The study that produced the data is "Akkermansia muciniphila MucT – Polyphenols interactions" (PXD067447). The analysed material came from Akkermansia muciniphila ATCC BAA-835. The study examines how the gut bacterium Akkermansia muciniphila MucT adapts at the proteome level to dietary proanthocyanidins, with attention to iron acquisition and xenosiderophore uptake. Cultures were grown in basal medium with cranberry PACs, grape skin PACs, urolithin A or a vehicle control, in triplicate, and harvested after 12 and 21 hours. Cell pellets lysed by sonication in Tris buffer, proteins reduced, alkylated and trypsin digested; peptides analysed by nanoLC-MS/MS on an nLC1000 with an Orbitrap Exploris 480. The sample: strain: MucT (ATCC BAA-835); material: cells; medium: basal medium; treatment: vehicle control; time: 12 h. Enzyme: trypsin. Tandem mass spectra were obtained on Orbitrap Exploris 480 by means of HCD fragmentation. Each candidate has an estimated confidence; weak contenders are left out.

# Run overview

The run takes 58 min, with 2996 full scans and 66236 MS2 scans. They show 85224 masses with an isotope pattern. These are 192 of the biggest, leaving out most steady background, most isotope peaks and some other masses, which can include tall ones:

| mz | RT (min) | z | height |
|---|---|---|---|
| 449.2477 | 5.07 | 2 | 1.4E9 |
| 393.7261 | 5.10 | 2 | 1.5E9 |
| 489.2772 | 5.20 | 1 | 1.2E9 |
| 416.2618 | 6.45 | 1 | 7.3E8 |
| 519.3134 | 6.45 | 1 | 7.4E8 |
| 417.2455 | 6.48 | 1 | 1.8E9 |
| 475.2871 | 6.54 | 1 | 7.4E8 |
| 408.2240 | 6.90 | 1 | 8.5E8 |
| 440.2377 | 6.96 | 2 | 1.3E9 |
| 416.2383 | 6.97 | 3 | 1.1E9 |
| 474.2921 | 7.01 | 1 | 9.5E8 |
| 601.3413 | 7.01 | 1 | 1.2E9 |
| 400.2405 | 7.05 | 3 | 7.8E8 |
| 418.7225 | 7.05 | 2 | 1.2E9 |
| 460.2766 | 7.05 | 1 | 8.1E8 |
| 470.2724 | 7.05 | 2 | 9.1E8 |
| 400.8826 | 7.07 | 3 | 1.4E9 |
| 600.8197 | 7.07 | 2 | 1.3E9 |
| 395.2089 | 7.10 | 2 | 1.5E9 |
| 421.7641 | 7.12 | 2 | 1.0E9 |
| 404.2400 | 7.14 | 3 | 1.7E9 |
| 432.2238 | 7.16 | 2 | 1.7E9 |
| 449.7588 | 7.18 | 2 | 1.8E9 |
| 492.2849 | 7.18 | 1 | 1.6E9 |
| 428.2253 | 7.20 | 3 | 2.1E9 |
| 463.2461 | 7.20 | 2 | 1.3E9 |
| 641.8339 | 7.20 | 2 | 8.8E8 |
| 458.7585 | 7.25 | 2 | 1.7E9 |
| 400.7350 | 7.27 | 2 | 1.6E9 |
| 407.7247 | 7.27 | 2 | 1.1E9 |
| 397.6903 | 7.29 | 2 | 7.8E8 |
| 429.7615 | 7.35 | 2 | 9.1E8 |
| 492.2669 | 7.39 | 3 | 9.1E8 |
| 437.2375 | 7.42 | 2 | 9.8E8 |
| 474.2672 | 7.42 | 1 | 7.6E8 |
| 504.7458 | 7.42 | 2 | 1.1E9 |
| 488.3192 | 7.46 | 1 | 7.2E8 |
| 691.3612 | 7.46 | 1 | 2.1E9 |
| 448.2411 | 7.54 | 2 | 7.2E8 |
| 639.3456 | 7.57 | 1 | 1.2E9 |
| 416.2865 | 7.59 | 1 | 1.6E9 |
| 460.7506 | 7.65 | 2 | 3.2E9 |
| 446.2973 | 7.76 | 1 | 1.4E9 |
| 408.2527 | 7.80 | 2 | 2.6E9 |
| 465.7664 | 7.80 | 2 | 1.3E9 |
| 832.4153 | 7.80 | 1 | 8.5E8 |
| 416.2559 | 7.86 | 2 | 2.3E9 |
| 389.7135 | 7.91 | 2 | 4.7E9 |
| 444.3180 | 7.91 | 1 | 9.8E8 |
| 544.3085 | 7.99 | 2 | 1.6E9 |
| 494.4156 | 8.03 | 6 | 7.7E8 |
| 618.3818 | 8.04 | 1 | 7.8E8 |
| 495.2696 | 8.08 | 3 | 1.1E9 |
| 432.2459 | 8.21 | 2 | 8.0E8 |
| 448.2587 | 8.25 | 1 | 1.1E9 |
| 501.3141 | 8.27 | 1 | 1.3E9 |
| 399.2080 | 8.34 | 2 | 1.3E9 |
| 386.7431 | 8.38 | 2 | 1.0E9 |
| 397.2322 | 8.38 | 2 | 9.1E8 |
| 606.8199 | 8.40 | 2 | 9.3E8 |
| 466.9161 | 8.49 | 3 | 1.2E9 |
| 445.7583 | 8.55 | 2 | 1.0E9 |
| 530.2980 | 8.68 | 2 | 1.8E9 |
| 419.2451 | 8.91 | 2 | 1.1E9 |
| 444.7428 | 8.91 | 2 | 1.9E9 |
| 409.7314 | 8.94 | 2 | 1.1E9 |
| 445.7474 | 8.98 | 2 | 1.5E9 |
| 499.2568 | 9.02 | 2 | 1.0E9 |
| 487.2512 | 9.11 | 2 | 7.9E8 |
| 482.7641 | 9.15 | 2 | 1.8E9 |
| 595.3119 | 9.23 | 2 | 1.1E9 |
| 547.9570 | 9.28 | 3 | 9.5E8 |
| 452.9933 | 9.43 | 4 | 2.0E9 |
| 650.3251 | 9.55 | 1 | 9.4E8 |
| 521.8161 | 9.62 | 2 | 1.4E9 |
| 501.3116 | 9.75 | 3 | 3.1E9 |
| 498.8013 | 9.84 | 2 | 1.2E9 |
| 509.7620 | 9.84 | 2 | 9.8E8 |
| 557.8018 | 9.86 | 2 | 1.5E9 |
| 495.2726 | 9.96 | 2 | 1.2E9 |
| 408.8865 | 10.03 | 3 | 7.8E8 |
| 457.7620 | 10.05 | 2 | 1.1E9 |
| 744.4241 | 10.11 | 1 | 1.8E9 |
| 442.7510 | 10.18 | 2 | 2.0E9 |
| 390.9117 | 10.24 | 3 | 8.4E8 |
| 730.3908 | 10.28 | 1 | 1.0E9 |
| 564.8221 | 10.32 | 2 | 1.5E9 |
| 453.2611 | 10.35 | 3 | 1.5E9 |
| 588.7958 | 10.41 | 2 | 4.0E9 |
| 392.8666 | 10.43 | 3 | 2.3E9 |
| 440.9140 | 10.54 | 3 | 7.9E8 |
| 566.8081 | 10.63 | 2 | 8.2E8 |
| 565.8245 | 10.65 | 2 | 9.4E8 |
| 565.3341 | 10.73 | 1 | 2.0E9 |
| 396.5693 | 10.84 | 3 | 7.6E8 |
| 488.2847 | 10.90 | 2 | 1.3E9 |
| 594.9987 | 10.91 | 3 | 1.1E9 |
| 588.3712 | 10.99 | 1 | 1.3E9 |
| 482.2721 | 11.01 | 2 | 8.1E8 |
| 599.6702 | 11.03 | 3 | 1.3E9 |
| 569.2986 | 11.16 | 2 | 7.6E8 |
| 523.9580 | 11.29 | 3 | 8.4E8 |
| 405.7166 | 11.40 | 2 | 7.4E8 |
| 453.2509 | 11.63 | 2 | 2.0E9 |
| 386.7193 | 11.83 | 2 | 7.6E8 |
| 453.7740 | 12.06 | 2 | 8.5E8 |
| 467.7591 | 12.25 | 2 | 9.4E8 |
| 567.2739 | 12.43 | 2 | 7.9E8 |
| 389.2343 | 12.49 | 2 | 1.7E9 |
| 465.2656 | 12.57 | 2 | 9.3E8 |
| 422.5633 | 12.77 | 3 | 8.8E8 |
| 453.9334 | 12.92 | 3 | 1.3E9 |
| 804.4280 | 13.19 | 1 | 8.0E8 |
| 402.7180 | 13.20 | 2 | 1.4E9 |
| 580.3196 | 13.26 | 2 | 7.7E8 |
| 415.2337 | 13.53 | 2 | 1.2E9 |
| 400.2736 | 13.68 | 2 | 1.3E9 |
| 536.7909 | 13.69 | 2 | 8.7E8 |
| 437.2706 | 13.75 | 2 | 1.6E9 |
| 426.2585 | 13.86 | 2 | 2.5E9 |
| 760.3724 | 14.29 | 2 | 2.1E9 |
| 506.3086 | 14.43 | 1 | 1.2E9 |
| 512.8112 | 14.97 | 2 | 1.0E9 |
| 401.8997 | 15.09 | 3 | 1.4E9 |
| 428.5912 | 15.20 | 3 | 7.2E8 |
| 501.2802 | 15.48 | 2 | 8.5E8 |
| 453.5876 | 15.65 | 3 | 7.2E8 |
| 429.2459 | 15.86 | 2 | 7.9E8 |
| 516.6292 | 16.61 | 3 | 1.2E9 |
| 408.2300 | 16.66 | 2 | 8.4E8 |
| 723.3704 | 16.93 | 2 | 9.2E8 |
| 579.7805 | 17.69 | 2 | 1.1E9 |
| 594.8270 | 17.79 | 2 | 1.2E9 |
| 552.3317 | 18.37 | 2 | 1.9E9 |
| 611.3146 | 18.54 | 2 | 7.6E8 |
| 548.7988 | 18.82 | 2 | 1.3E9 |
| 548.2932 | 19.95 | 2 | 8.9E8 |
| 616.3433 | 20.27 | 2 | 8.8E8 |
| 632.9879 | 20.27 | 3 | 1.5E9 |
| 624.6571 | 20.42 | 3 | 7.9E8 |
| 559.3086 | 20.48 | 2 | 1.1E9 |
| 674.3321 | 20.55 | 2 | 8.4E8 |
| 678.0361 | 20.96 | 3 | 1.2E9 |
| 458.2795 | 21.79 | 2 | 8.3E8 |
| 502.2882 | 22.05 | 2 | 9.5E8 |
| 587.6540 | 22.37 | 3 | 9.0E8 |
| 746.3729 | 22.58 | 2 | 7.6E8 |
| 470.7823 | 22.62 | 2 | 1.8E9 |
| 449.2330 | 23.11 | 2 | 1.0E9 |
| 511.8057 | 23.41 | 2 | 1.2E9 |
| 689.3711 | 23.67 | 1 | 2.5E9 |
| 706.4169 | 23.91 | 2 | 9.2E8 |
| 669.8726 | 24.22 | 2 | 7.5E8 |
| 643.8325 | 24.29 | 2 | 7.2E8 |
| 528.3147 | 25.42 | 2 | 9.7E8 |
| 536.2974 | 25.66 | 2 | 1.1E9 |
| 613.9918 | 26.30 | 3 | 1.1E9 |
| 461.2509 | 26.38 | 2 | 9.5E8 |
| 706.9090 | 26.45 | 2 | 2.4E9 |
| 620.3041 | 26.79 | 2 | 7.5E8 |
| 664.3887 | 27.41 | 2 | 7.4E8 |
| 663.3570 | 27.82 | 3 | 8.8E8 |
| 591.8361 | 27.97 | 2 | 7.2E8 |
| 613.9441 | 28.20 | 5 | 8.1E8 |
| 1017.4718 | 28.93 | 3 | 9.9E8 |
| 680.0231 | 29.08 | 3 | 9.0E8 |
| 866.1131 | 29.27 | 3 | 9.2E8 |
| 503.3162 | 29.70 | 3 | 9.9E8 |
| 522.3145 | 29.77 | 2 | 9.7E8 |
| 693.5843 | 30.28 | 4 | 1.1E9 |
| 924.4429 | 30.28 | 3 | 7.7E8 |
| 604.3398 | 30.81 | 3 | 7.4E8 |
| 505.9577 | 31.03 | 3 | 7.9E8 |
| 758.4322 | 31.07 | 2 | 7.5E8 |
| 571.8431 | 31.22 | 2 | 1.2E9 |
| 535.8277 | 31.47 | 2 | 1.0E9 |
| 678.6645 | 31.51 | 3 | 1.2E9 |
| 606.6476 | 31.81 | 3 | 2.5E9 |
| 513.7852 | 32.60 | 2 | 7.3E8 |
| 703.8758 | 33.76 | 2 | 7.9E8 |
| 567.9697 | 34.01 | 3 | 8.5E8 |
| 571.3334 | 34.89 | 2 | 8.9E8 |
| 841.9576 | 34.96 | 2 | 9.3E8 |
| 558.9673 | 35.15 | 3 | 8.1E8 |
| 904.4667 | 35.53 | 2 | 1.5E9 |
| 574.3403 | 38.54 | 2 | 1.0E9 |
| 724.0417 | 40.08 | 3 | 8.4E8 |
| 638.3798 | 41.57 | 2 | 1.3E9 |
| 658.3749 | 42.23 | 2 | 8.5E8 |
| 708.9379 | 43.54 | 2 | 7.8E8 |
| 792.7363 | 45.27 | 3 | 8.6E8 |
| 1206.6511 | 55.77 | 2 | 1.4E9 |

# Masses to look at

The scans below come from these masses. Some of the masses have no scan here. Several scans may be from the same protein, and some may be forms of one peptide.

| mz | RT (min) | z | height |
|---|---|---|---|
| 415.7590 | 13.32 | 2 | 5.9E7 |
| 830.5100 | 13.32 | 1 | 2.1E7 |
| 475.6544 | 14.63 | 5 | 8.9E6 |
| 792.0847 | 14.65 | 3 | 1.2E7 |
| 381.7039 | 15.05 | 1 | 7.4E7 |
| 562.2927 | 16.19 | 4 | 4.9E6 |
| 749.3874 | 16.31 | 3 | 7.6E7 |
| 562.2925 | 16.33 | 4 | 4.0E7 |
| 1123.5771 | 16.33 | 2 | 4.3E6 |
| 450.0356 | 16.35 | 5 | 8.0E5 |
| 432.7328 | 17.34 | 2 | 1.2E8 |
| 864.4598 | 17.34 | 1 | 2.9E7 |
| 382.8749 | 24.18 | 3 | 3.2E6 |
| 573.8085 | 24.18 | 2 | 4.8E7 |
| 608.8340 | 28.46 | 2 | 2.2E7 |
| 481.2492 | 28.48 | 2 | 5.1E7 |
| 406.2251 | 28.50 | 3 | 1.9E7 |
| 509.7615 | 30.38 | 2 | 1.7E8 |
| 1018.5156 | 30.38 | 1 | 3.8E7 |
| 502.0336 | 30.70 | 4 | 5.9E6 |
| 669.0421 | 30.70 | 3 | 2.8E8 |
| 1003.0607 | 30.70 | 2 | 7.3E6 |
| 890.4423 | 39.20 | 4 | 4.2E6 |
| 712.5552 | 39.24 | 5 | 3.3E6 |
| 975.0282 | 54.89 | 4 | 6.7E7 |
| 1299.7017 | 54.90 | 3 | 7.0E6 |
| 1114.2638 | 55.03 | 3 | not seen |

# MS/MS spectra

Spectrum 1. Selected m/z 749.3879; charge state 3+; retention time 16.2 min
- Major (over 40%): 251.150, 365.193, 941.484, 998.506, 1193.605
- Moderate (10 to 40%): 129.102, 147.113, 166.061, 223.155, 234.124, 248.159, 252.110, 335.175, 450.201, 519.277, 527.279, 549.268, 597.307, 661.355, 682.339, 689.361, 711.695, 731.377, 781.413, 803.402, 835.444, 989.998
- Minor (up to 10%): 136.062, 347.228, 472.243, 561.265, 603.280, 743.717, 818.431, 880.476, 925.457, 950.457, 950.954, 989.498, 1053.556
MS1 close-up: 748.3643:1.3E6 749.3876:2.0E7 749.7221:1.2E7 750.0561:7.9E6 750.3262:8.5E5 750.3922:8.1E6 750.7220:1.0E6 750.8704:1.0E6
Identified fragments:
y1: 147.113
y2: 248.159
y3: 347.228
y5: 519.277
y6: 682.339
y7: 781.413
y8: 880.476
y11: 1193.605
y11^2+: 597.307
y12^2+: 661.355
y15^2+: 835.444
y17^2+: 941.484
y18^2+: 998.506
y19^3+: 711.695
b2: 251.150
b3: 365.193
b8: 925.457
b9: 1053.556
b9^2+: 527.279
b17^2+: 950.457
y1-H2O: 129.102
y18-H2O^2+: 989.498
y18-NH3^2+: 989.998
a2: 223.155
p-NH3^3+: 743.717
internal HN: 252.110
internal PDYGK: 561.265
internal PDYGKK: 689.361
b17^2+ iso1: 950.954
Top candidate: LHNPDYGKKPSEVVYGDVTK (99%)
From: DNA-directed RNA polymerase subunit beta' (rpoC, B2UQY1)

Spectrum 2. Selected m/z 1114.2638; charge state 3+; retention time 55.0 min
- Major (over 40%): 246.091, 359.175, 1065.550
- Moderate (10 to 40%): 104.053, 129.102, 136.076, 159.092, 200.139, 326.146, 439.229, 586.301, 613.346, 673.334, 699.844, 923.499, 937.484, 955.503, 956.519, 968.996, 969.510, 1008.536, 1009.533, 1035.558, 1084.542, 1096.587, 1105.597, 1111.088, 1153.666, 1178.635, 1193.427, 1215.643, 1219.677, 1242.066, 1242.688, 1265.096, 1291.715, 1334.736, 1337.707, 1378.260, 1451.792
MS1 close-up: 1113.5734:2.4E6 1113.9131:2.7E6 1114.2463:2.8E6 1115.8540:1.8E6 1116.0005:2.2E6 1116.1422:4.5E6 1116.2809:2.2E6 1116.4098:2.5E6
Identified fragments:
y7: 937.484
y8: 1008.536
y9: 1065.550
y10: 1178.635
y11: 1291.715
y16^2+: 923.499
y18^2+: 1009.533
y25^2+: 1334.736
y26^2+: 1378.260
y27^2+: 1451.792
b3: 326.146
b4: 439.229
b5: 586.301
b6: 673.334
b19^2+: 968.996
y20-H2O^2+: 1105.597
immonium Y: 136.076
Top candidate: PNNIFSPASGKPIATPTQDIILGAYFLTHTR (90%)
From: DNA-directed RNA polymerase subunit beta' (rpoC, B2UQY1)

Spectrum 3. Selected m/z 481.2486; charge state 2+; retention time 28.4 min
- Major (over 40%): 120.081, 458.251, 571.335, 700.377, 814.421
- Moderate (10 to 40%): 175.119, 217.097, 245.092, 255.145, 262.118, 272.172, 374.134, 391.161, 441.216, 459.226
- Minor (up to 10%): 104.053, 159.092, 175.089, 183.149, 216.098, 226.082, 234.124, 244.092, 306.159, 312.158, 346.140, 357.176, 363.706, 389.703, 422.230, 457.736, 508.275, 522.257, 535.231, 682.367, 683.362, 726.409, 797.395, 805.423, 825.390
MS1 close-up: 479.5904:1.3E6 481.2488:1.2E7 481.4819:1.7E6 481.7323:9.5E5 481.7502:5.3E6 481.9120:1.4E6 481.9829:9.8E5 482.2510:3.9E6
Identified fragments:
y1: 175.119
y2: 272.172
y3: 458.251
y4: 571.335
y5: 700.377
y6: 814.421
b2: 262.118
b3: 391.161
y2-NH3: 255.145
y5-H2O: 682.367
y6-NH3: 797.395
b2-NH3: 245.092
b3-NH3: 374.134
a2: 234.124
internal NE-CO: 216.098
internal NE-H2O: 226.082
internal NE: 244.092
internal NEI: 357.176
immonium F: 120.081
immonium W: 159.092
Top candidate: FNEIWPR (99%)
From: DNA-directed RNA polymerase subunit beta' (rpoC, B2UQY1)

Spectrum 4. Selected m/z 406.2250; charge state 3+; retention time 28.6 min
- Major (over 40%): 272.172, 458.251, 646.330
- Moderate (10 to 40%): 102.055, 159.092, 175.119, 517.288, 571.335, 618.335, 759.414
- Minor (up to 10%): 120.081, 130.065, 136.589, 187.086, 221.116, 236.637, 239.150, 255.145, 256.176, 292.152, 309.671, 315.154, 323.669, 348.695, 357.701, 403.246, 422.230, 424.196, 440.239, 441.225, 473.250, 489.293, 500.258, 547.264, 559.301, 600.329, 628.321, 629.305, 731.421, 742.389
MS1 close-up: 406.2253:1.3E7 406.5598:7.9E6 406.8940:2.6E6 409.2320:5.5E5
Against scan 3, the neutral mass is about 255.17 Da heavier. Shared peaks include that scan's y1, y2, y3 and y4. Moved by the same mass: that scan's b2 to 517.288 (b4 here), b3 to 646.330 (b5 here).
Identified fragments:
y1: 175.119
y2: 272.172
y2^2+: 136.589
y3: 458.251
y4: 571.335
y8^2+: 559.301
b2: 256.176
b3: 403.246
b4: 517.288
b5: 646.330
b5^2+: 323.669
b6: 759.414
b7^2+: 473.250
y2-NH3: 255.145
y3-H2O: 440.239
y3-NH3: 441.225
y3-NH3^2+: 221.116
b2-NH3: 239.150
b2-NH3^2+: 120.081
b4-NH3: 500.258
b5-H2O: 628.321
b5-NH3: 629.305
b5-NH3^2+: 315.154
b6-NH3: 742.389
a4: 489.293
a5: 618.335
a6: 731.421
internal RFNE: 547.264
immonium E: 102.055
immonium W: 159.092
Top candidate: VRFNEIWPR (99%)
From: DNA-directed RNA polymerase subunit beta' (rpoC, B2UQY1)

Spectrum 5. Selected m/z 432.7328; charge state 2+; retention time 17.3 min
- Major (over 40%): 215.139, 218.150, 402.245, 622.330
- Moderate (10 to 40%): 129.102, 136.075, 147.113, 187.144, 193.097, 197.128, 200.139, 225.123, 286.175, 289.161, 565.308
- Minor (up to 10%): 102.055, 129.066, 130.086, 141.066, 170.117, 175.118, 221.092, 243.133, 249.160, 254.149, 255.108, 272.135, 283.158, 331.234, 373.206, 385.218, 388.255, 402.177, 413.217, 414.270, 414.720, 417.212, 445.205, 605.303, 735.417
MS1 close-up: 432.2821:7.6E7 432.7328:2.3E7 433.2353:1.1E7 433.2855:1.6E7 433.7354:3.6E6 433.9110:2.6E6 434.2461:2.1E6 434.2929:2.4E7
Identified fragments:
y1: 175.118
y2: 289.161
y3: 402.245
y4: 565.308
y4^2+: 283.158
y5: 622.330
y6: 735.417
b2: 243.133
y2-NH3: 272.135
y3-NH3: 385.218
y5-NH3: 605.303
b2-H2O: 225.123
b4-H2O: 445.205
a1: 102.055
a2: 215.139
internal GY-CO: 193.097
internal GY: 221.092
immonium Y: 136.075
Top candidate: ELGYINR (98%)
From: DNA-directed RNA polymerase subunit beta' (rpoC, B2UQY1)

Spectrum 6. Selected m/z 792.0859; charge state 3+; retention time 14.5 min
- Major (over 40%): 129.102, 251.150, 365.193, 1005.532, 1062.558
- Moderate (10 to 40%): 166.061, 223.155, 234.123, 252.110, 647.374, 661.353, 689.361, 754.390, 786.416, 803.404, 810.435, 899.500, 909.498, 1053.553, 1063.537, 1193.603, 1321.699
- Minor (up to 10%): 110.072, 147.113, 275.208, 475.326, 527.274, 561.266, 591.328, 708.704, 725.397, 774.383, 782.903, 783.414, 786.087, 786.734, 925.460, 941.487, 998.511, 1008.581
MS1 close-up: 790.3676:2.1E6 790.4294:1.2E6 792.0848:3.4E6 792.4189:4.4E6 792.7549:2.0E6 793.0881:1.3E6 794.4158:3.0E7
Against scan 1, this peptide measures about 128.09 Da heavier. Shared peaks include that scan's b2, b3, b8, b9, b9^2+ and y1. Moved by the same mass: scan 1's y3 to 475.326 (y4 here), y5 to 647.374 (y6 here), y6 to 810.435 (y7 here), y7 to 909.498 (y8 here), y8 to 1008.581 (y9 here).
Identified fragments:
y1: 147.113
y2: 275.208
y4: 475.326
y6: 647.374
y7: 810.435
y8: 909.498
y9: 1008.581
y12: 1321.699
y12^2+: 661.353
y13^2+: 725.397
y16^2+: 899.500
y18^2+: 1005.532
y19^2+: 1062.558
y19^3+: 708.704
y20^3+: 754.390
b2: 251.150
b3: 365.193
b8: 925.460
b9: 1053.553
b9^2+: 527.274
b14^2+: 782.903
y1-H2O: 129.102
b14-NH3^2+: 774.383
a2: 223.155
p-H2O^3+: 786.087
p-NH3^3+: 786.416
internal HN: 252.110
internal PDYGK: 561.266
internal PDYGKK: 689.361
immonium H: 110.072
Top candidate: LHNPDYGKKPSEVVYGDVTKK (99%)
From: DNA-directed RNA polymerase subunit beta' (rpoC, B2UQY1)

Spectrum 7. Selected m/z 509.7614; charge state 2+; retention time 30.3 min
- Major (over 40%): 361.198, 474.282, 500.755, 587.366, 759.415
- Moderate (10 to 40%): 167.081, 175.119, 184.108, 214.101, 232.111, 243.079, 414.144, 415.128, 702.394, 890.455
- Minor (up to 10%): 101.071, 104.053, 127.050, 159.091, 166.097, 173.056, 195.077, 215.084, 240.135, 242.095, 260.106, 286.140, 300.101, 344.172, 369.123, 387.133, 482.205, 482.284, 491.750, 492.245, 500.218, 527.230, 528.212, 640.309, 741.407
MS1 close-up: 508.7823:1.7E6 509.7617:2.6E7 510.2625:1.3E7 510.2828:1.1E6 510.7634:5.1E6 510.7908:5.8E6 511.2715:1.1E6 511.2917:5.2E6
Identified fragments:
y1: 175.119
y2: 361.198
y3: 474.282
y4: 587.366
y5: 702.394
y6: 759.415
y7: 890.455
b2: 260.106
y2-NH3: 344.172
y6-H2O: 741.407
b2-H2O: 242.095
b2-NH3: 243.079
b3-NH3: 300.101
b4-H2O: 414.144
b4-NH3: 415.128
b5-H2O: 527.230
b5-NH3: 528.212
b6-H2O: 640.309
a1: 101.071
a2: 232.111
p-H2O^2+: 500.755
internal GD: 173.056
internal GDI: 286.140
immonium M: 104.053
immonium W: 159.091
Top candidate: QMGDIIWR (99%)
From: DNA-directed RNA polymerase subunit beta' (rpoC, B2UQY1)

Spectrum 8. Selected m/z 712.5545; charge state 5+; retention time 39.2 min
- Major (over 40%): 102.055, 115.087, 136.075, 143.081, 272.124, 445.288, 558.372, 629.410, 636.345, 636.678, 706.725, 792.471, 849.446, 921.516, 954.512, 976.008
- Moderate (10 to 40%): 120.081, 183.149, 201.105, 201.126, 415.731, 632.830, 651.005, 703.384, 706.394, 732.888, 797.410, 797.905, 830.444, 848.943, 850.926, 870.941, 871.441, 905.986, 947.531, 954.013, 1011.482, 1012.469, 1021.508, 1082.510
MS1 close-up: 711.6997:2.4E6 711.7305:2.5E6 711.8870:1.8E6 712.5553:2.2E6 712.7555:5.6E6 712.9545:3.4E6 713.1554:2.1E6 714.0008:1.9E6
Identified fragments:
y4: 445.288
y5: 558.372
y6: 629.410
y7: 792.471
y8: 921.516
y11^2+: 632.830
y13^2+: 732.888
y14^2+: 797.410
y15^2+: 870.941
y17^2+: 976.008
y17^3+: 651.005
b2: 143.081
b3: 272.124
b19-H2O^2+: 1082.510
a2: 115.087
immonium E: 102.055
immonium F: 120.081
immonium Y: 136.075
y14^2+ iso1: 797.905
y15^2+ iso1: 871.441
Top candidate: AAEVQNNQDNHHHLPLFESIDEVEYAIAARK (90%)
From: DNA-directed RNA polymerase subunit beta' (rpoC, B2UQY1)

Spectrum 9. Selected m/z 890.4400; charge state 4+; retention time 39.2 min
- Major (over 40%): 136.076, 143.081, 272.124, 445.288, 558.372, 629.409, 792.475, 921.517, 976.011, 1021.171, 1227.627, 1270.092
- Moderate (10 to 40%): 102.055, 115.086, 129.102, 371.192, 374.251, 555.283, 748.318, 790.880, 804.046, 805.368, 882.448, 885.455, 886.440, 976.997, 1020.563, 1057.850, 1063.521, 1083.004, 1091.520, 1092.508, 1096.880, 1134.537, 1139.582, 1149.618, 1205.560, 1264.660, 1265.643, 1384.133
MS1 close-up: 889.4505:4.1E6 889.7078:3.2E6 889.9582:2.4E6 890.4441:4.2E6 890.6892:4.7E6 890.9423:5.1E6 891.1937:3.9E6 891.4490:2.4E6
The same neutral mass as scan 8, in a different charge state and at about the same time. Recurring here: that scan's b2, b3, y4, y5, y6, y7, y8 and y17^2+.
Identified fragments:
y3: 374.251
y4: 445.288
y5: 558.372
y6: 629.409
y7: 792.475
y8: 921.517
y10: 1149.618
y11: 1264.660
y17^2+: 976.011
y27^3+: 1063.521
b2: 143.081
b3: 272.124
b4: 371.192
b13^2+: 748.318
b21^2+: 1205.560
b21^3+: 804.046
b22^2+: 1270.092
b24^2+: 1384.133
y1-H2O: 129.102
a2: 115.086
immonium E: 102.055
immonium Y: 136.076
Top candidate: AAEVQNNQDNHHHLPLFESIDEVEYAIAARK (99%)
From: DNA-directed RNA polymerase subunit beta' (rpoC, B2UQY1)

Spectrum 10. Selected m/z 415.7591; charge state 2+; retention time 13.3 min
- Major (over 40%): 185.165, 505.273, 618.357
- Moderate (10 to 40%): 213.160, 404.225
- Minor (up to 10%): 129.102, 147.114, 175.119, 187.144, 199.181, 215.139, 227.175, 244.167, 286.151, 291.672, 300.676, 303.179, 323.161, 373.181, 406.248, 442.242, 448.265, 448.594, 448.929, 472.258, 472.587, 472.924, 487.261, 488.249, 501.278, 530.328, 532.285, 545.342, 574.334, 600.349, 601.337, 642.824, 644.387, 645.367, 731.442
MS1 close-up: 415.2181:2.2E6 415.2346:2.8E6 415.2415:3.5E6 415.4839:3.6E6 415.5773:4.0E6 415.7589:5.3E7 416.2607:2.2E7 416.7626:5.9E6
Identified fragments:
y1: 175.119
y3: 303.179
y4: 404.225
y5: 505.273
y6: 618.357
y7: 731.442
b2: 213.160
y3-NH3: 286.151
y5-H2O: 487.261
y5-NH3: 488.249
y6-H2O: 600.349
y6-H2O^2+: 300.676
a2: 185.165
internal IT-CO: 187.144
internal II-CO: 199.181
internal IT: 215.139
internal II: 227.175
Top candidate: VIITTAGR (99%)
From: DNA-directed RNA polymerase subunit beta' (rpoC, B2UQY1)

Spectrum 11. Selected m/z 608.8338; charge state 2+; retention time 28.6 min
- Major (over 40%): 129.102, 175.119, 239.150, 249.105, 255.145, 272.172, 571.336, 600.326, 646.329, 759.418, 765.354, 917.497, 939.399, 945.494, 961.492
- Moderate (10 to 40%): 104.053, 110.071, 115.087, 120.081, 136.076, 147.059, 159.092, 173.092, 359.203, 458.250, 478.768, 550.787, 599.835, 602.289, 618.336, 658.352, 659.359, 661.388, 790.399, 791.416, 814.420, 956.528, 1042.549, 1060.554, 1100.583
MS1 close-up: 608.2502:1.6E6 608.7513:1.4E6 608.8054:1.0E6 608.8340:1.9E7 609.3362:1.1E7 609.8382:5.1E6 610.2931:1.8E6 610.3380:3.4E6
The same neutral mass as scan 4, in a different charge state and at about the same time. Shared peaks include that scan's b5, b6, y1, y2, y3 and y4.
Identified fragments:
y1: 175.119
y2: 272.172
y3: 458.250
y4: 571.336
y6: 814.420
y7: 961.492
b5: 646.329
b6: 759.418
b7: 945.494
b8: 1042.549
y2-NH3: 255.145
y8-NH3^2+: 550.787
b2-NH3: 239.150
a5: 618.336
a7: 917.497
p-H2O^2+: 599.835
p-NH3^2+: 600.326
immonium F: 120.081
immonium W: 159.092
Top candidate: VRFNEIWPR (99%)
From: DNA-directed RNA polymerase subunit beta' (rpoC, B2UQY1)

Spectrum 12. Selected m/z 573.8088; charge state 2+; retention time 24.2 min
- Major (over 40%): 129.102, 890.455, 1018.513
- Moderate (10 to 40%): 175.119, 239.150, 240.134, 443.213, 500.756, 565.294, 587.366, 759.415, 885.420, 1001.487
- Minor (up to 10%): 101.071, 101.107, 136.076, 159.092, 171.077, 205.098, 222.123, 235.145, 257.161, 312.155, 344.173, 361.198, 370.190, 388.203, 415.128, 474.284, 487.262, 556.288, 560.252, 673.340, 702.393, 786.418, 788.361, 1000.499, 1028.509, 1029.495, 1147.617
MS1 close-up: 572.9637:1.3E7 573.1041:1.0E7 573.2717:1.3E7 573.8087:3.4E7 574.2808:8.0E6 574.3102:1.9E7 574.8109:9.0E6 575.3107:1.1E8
Against scan 7, this peptide measures about 128.09 Da heavier. Shared peaks include scan 7's y1, y2, y3, y4, y5, y6 and y7. Moved by the same mass: scan 7's b2 to 388.203 (b3 here).
Identified fragments:
y1: 175.119
y2: 361.198
y3: 474.284
y4: 587.366
y5: 702.393
y6: 759.415
y7: 890.455
y8: 1018.513
b2: 257.161
b3: 388.203
b5: 560.252
b6: 673.340
b7: 786.418
y2-NH3: 344.173
y8-H2O: 1000.499
y8-NH3: 1001.487
y8-H2O^2+: 500.756
b2-H2O: 239.150
b2-NH3: 240.134
b3-H2O: 370.190
a1: 101.107
p-NH3^2+: 565.294
immonium Q: 101.071
immonium W: 159.092
Top candidate: KQMGDIIWR (99%)
From: DNA-directed RNA polymerase subunit beta' (rpoC, B2UQY1)

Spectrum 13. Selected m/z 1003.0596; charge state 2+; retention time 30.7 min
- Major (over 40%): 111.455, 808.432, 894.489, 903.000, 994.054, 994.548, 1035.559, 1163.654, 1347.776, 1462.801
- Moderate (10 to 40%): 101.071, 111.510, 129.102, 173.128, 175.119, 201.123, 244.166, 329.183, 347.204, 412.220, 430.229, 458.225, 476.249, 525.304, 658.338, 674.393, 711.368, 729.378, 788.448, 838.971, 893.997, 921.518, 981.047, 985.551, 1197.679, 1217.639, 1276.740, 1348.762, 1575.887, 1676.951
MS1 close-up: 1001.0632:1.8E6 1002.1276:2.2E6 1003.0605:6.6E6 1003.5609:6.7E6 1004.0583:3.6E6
Identified fragments:
y1: 175.119
y3: 347.204
y4: 476.249
y7: 808.432
y8: 921.518
y9: 1035.559
y10: 1163.654
y11: 1276.740
y12: 1347.776
y12^2+: 674.393
y13: 1462.801
y14: 1575.887
y14^2+: 788.448
y15^2+: 838.971
y16^2+: 903.000
b2: 201.123
b3: 329.183
b4: 430.229
b6: 658.338
b7: 729.378
b11: 1197.679
y16-H2O^2+: 893.997
y16-NH3^2+: 894.489
b4-H2O: 412.220
b5-H2O: 525.304
b7-H2O: 711.368
a2: 173.128
p-H2O^2+: 994.054
p-NH3^2+: 994.548
internal QTLD: 458.225
immonium Q: 101.071
Top candidate: TVQTLDALKNLGFKEATR (99%)
From: DNA-directed RNA polymerase subunit beta' (rpoC, B2UQY1)

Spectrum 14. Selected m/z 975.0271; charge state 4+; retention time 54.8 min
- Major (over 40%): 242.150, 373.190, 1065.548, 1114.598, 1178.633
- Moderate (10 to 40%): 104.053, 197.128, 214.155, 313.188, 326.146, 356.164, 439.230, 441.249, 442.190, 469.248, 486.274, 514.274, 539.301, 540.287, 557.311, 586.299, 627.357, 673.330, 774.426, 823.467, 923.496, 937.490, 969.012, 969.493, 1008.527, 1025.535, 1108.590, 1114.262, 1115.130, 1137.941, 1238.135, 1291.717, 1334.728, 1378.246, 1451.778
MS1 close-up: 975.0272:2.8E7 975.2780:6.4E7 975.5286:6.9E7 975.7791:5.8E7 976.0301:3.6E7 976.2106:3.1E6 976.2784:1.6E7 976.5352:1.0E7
Relative to scan 2, this peptide measures about 556.31 Da heavier. Shared peaks include that scan's y8, y9, y10, y11, y16^2+, y25^2+, y26^2+ and y27^2+.
Identified fragments:
y4: 514.274
y5: 627.357
y6: 774.426
y7: 937.490
y7^2+: 469.248
y8: 1008.527
y9: 1065.548
y10: 1178.633
y11: 1291.717
y16^2+: 923.496
y20^2+: 1114.598
y25^2+: 1334.728
y26^2+: 1378.246
y27^2+: 1451.778
y31^3+: 1114.262
y32^3+: 1137.941
b2: 242.150
b3: 373.190
b4: 486.274
b5: 557.311
b3-NH3: 356.164
b5-H2O: 539.301
b5-NH3: 540.287
b24-H2O^2+: 1238.135
a2: 214.155
internal PNN: 326.146
internal PNNI: 439.230
internal PASGK: 441.249
internal PNNIF: 586.299
internal PNNIFS: 673.330
immonium M: 104.053
Top candidate: QLMLAPNNIFSPASGKPIATPTQDIILGAYFLTHTR (90%)
From: DNA-directed RNA polymerase subunit beta' (rpoC, B2UQY1)

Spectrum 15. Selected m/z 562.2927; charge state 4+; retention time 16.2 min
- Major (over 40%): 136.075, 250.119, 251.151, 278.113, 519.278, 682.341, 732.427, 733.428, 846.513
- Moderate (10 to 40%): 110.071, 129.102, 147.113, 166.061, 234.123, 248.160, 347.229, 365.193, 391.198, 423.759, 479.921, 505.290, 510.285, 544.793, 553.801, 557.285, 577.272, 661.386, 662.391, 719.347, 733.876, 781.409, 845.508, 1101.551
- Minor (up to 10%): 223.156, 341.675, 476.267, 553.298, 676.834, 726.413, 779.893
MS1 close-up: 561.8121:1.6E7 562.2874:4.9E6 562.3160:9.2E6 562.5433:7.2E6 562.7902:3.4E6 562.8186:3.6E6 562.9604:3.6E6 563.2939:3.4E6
Same neutral mass as scan 1, in a different charge state and at about the same time. Recurring here: scan 1's b2, b3, y1, y2, y3, y5, y6 and y7.
Identified fragments:
y1: 147.113
y2: 248.160
y3: 347.229
y5: 519.278
y6: 682.341
y6^2+: 341.675
y7: 781.409
b2: 251.151
b3: 365.193
b5: 577.272
y1-H2O: 129.102
a2: 223.156
immonium H: 110.071
immonium Y: 136.075
Top candidate: LHNPDYGKKPSEVVYGDVTK (90%)
From: DNA-directed RNA polymerase subunit beta' (rpoC, B2UQY1)
Likely also present: NYLAGKLTDK (2+, m/z 561.81): b2 278.113, b3 391.198, y6 661.386, y7 732.427, y8 845.508

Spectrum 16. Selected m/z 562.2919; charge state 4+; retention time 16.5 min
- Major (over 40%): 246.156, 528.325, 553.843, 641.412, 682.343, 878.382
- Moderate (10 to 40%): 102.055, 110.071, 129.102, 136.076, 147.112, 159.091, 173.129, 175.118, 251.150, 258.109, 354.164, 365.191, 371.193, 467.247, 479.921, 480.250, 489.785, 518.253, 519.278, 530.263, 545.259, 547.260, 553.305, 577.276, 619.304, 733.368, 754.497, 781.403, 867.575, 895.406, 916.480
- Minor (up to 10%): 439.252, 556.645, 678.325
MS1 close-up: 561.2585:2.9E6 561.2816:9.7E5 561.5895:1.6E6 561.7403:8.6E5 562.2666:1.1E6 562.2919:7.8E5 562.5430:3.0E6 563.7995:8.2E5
Same precursor as scan 15 and at about the same time. Recurring here: that scan's b2, b3, b5, y1, y5, y6 and y7.
Identified fragments:
y1: 147.112
y5: 519.278
y6: 682.343
y7: 781.403
b2: 251.150
b3: 365.191
b5: 577.276
b13^2+: 733.368
y1-H2O: 129.102
immonium E: 102.055
immonium H: 110.071
immonium Y: 136.076
Top candidate: LHNPDYGKKPSEVVYGDVTK (90%)
From: DNA-directed RNA polymerase subunit beta' (rpoC, B2UQY1)

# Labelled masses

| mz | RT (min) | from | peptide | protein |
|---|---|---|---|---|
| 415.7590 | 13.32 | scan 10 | VIITTAGR | rpoC |
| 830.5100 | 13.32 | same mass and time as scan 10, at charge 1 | VIITTAGR | rpoC |
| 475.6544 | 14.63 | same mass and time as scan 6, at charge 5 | LHNPDYGKKPSEVVYGDVTKK | rpoC |
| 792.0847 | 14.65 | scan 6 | LHNPDYGKKPSEVVYGDVTKK | rpoC |
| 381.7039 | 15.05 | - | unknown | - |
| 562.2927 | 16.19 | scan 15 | LHNPDYGKKPSEVVYGDVTK | rpoC |
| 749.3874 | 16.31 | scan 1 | LHNPDYGKKPSEVVYGDVTK | rpoC |
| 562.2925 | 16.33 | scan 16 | LHNPDYGKKPSEVVYGDVTK | rpoC |
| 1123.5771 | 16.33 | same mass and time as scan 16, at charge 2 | LHNPDYGKKPSEVVYGDVTK | rpoC |
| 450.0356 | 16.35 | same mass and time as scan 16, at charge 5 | LHNPDYGKKPSEVVYGDVTK | rpoC |
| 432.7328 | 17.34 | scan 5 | ELGYINR | rpoC |
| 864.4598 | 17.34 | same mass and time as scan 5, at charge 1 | ELGYINR | rpoC |
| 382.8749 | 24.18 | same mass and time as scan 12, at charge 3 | KQMGDIIWR | rpoC |
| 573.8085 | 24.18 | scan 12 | KQMGDIIWR | rpoC |
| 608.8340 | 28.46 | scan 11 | VRFNEIWPR | rpoC |
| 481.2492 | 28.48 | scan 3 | FNEIWPR | rpoC |
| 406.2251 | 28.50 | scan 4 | VRFNEIWPR | rpoC |
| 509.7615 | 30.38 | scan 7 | QMGDIIWR | rpoC |
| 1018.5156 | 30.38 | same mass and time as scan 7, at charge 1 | QMGDIIWR | rpoC |
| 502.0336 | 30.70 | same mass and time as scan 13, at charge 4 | TVQTLDALKNLGFKEATR | rpoC |
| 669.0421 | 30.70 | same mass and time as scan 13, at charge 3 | TVQTLDALKNLGFKEATR | rpoC |
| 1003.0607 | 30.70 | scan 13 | TVQTLDALKNLGFKEATR | rpoC |
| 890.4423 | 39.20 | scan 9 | AAEVQNNQDNHHHLPLFESIDEVEYAIAARK | rpoC |
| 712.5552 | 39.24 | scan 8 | AAEVQNNQDNHHHLPLFESIDEVEYAIAARK | rpoC |
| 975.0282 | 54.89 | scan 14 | QLMLAPNNIFSPASGKPIATPTQDIILGAYFLTHTR | rpoC |
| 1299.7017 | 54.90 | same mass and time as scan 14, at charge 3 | QLMLAPNNIFSPASGKPIATPTQDIILGAYFLTHTR | rpoC |
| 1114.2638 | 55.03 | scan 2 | PNNIFSPASGKPIATPTQDIILGAYFLTHTR | rpoC |

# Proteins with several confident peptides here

- Scans 1, 2, 3, 4, 5, 6, 7, 8, 9, 10, 11, 12, 13, 14, 15 and 16: 12 peptides of DNA-directed RNA polymerase subunit beta' (rpoC, B2UQY1). These scans cover residues 486-552, 561-605, 610-618 and 628-645 of its 1398 residues.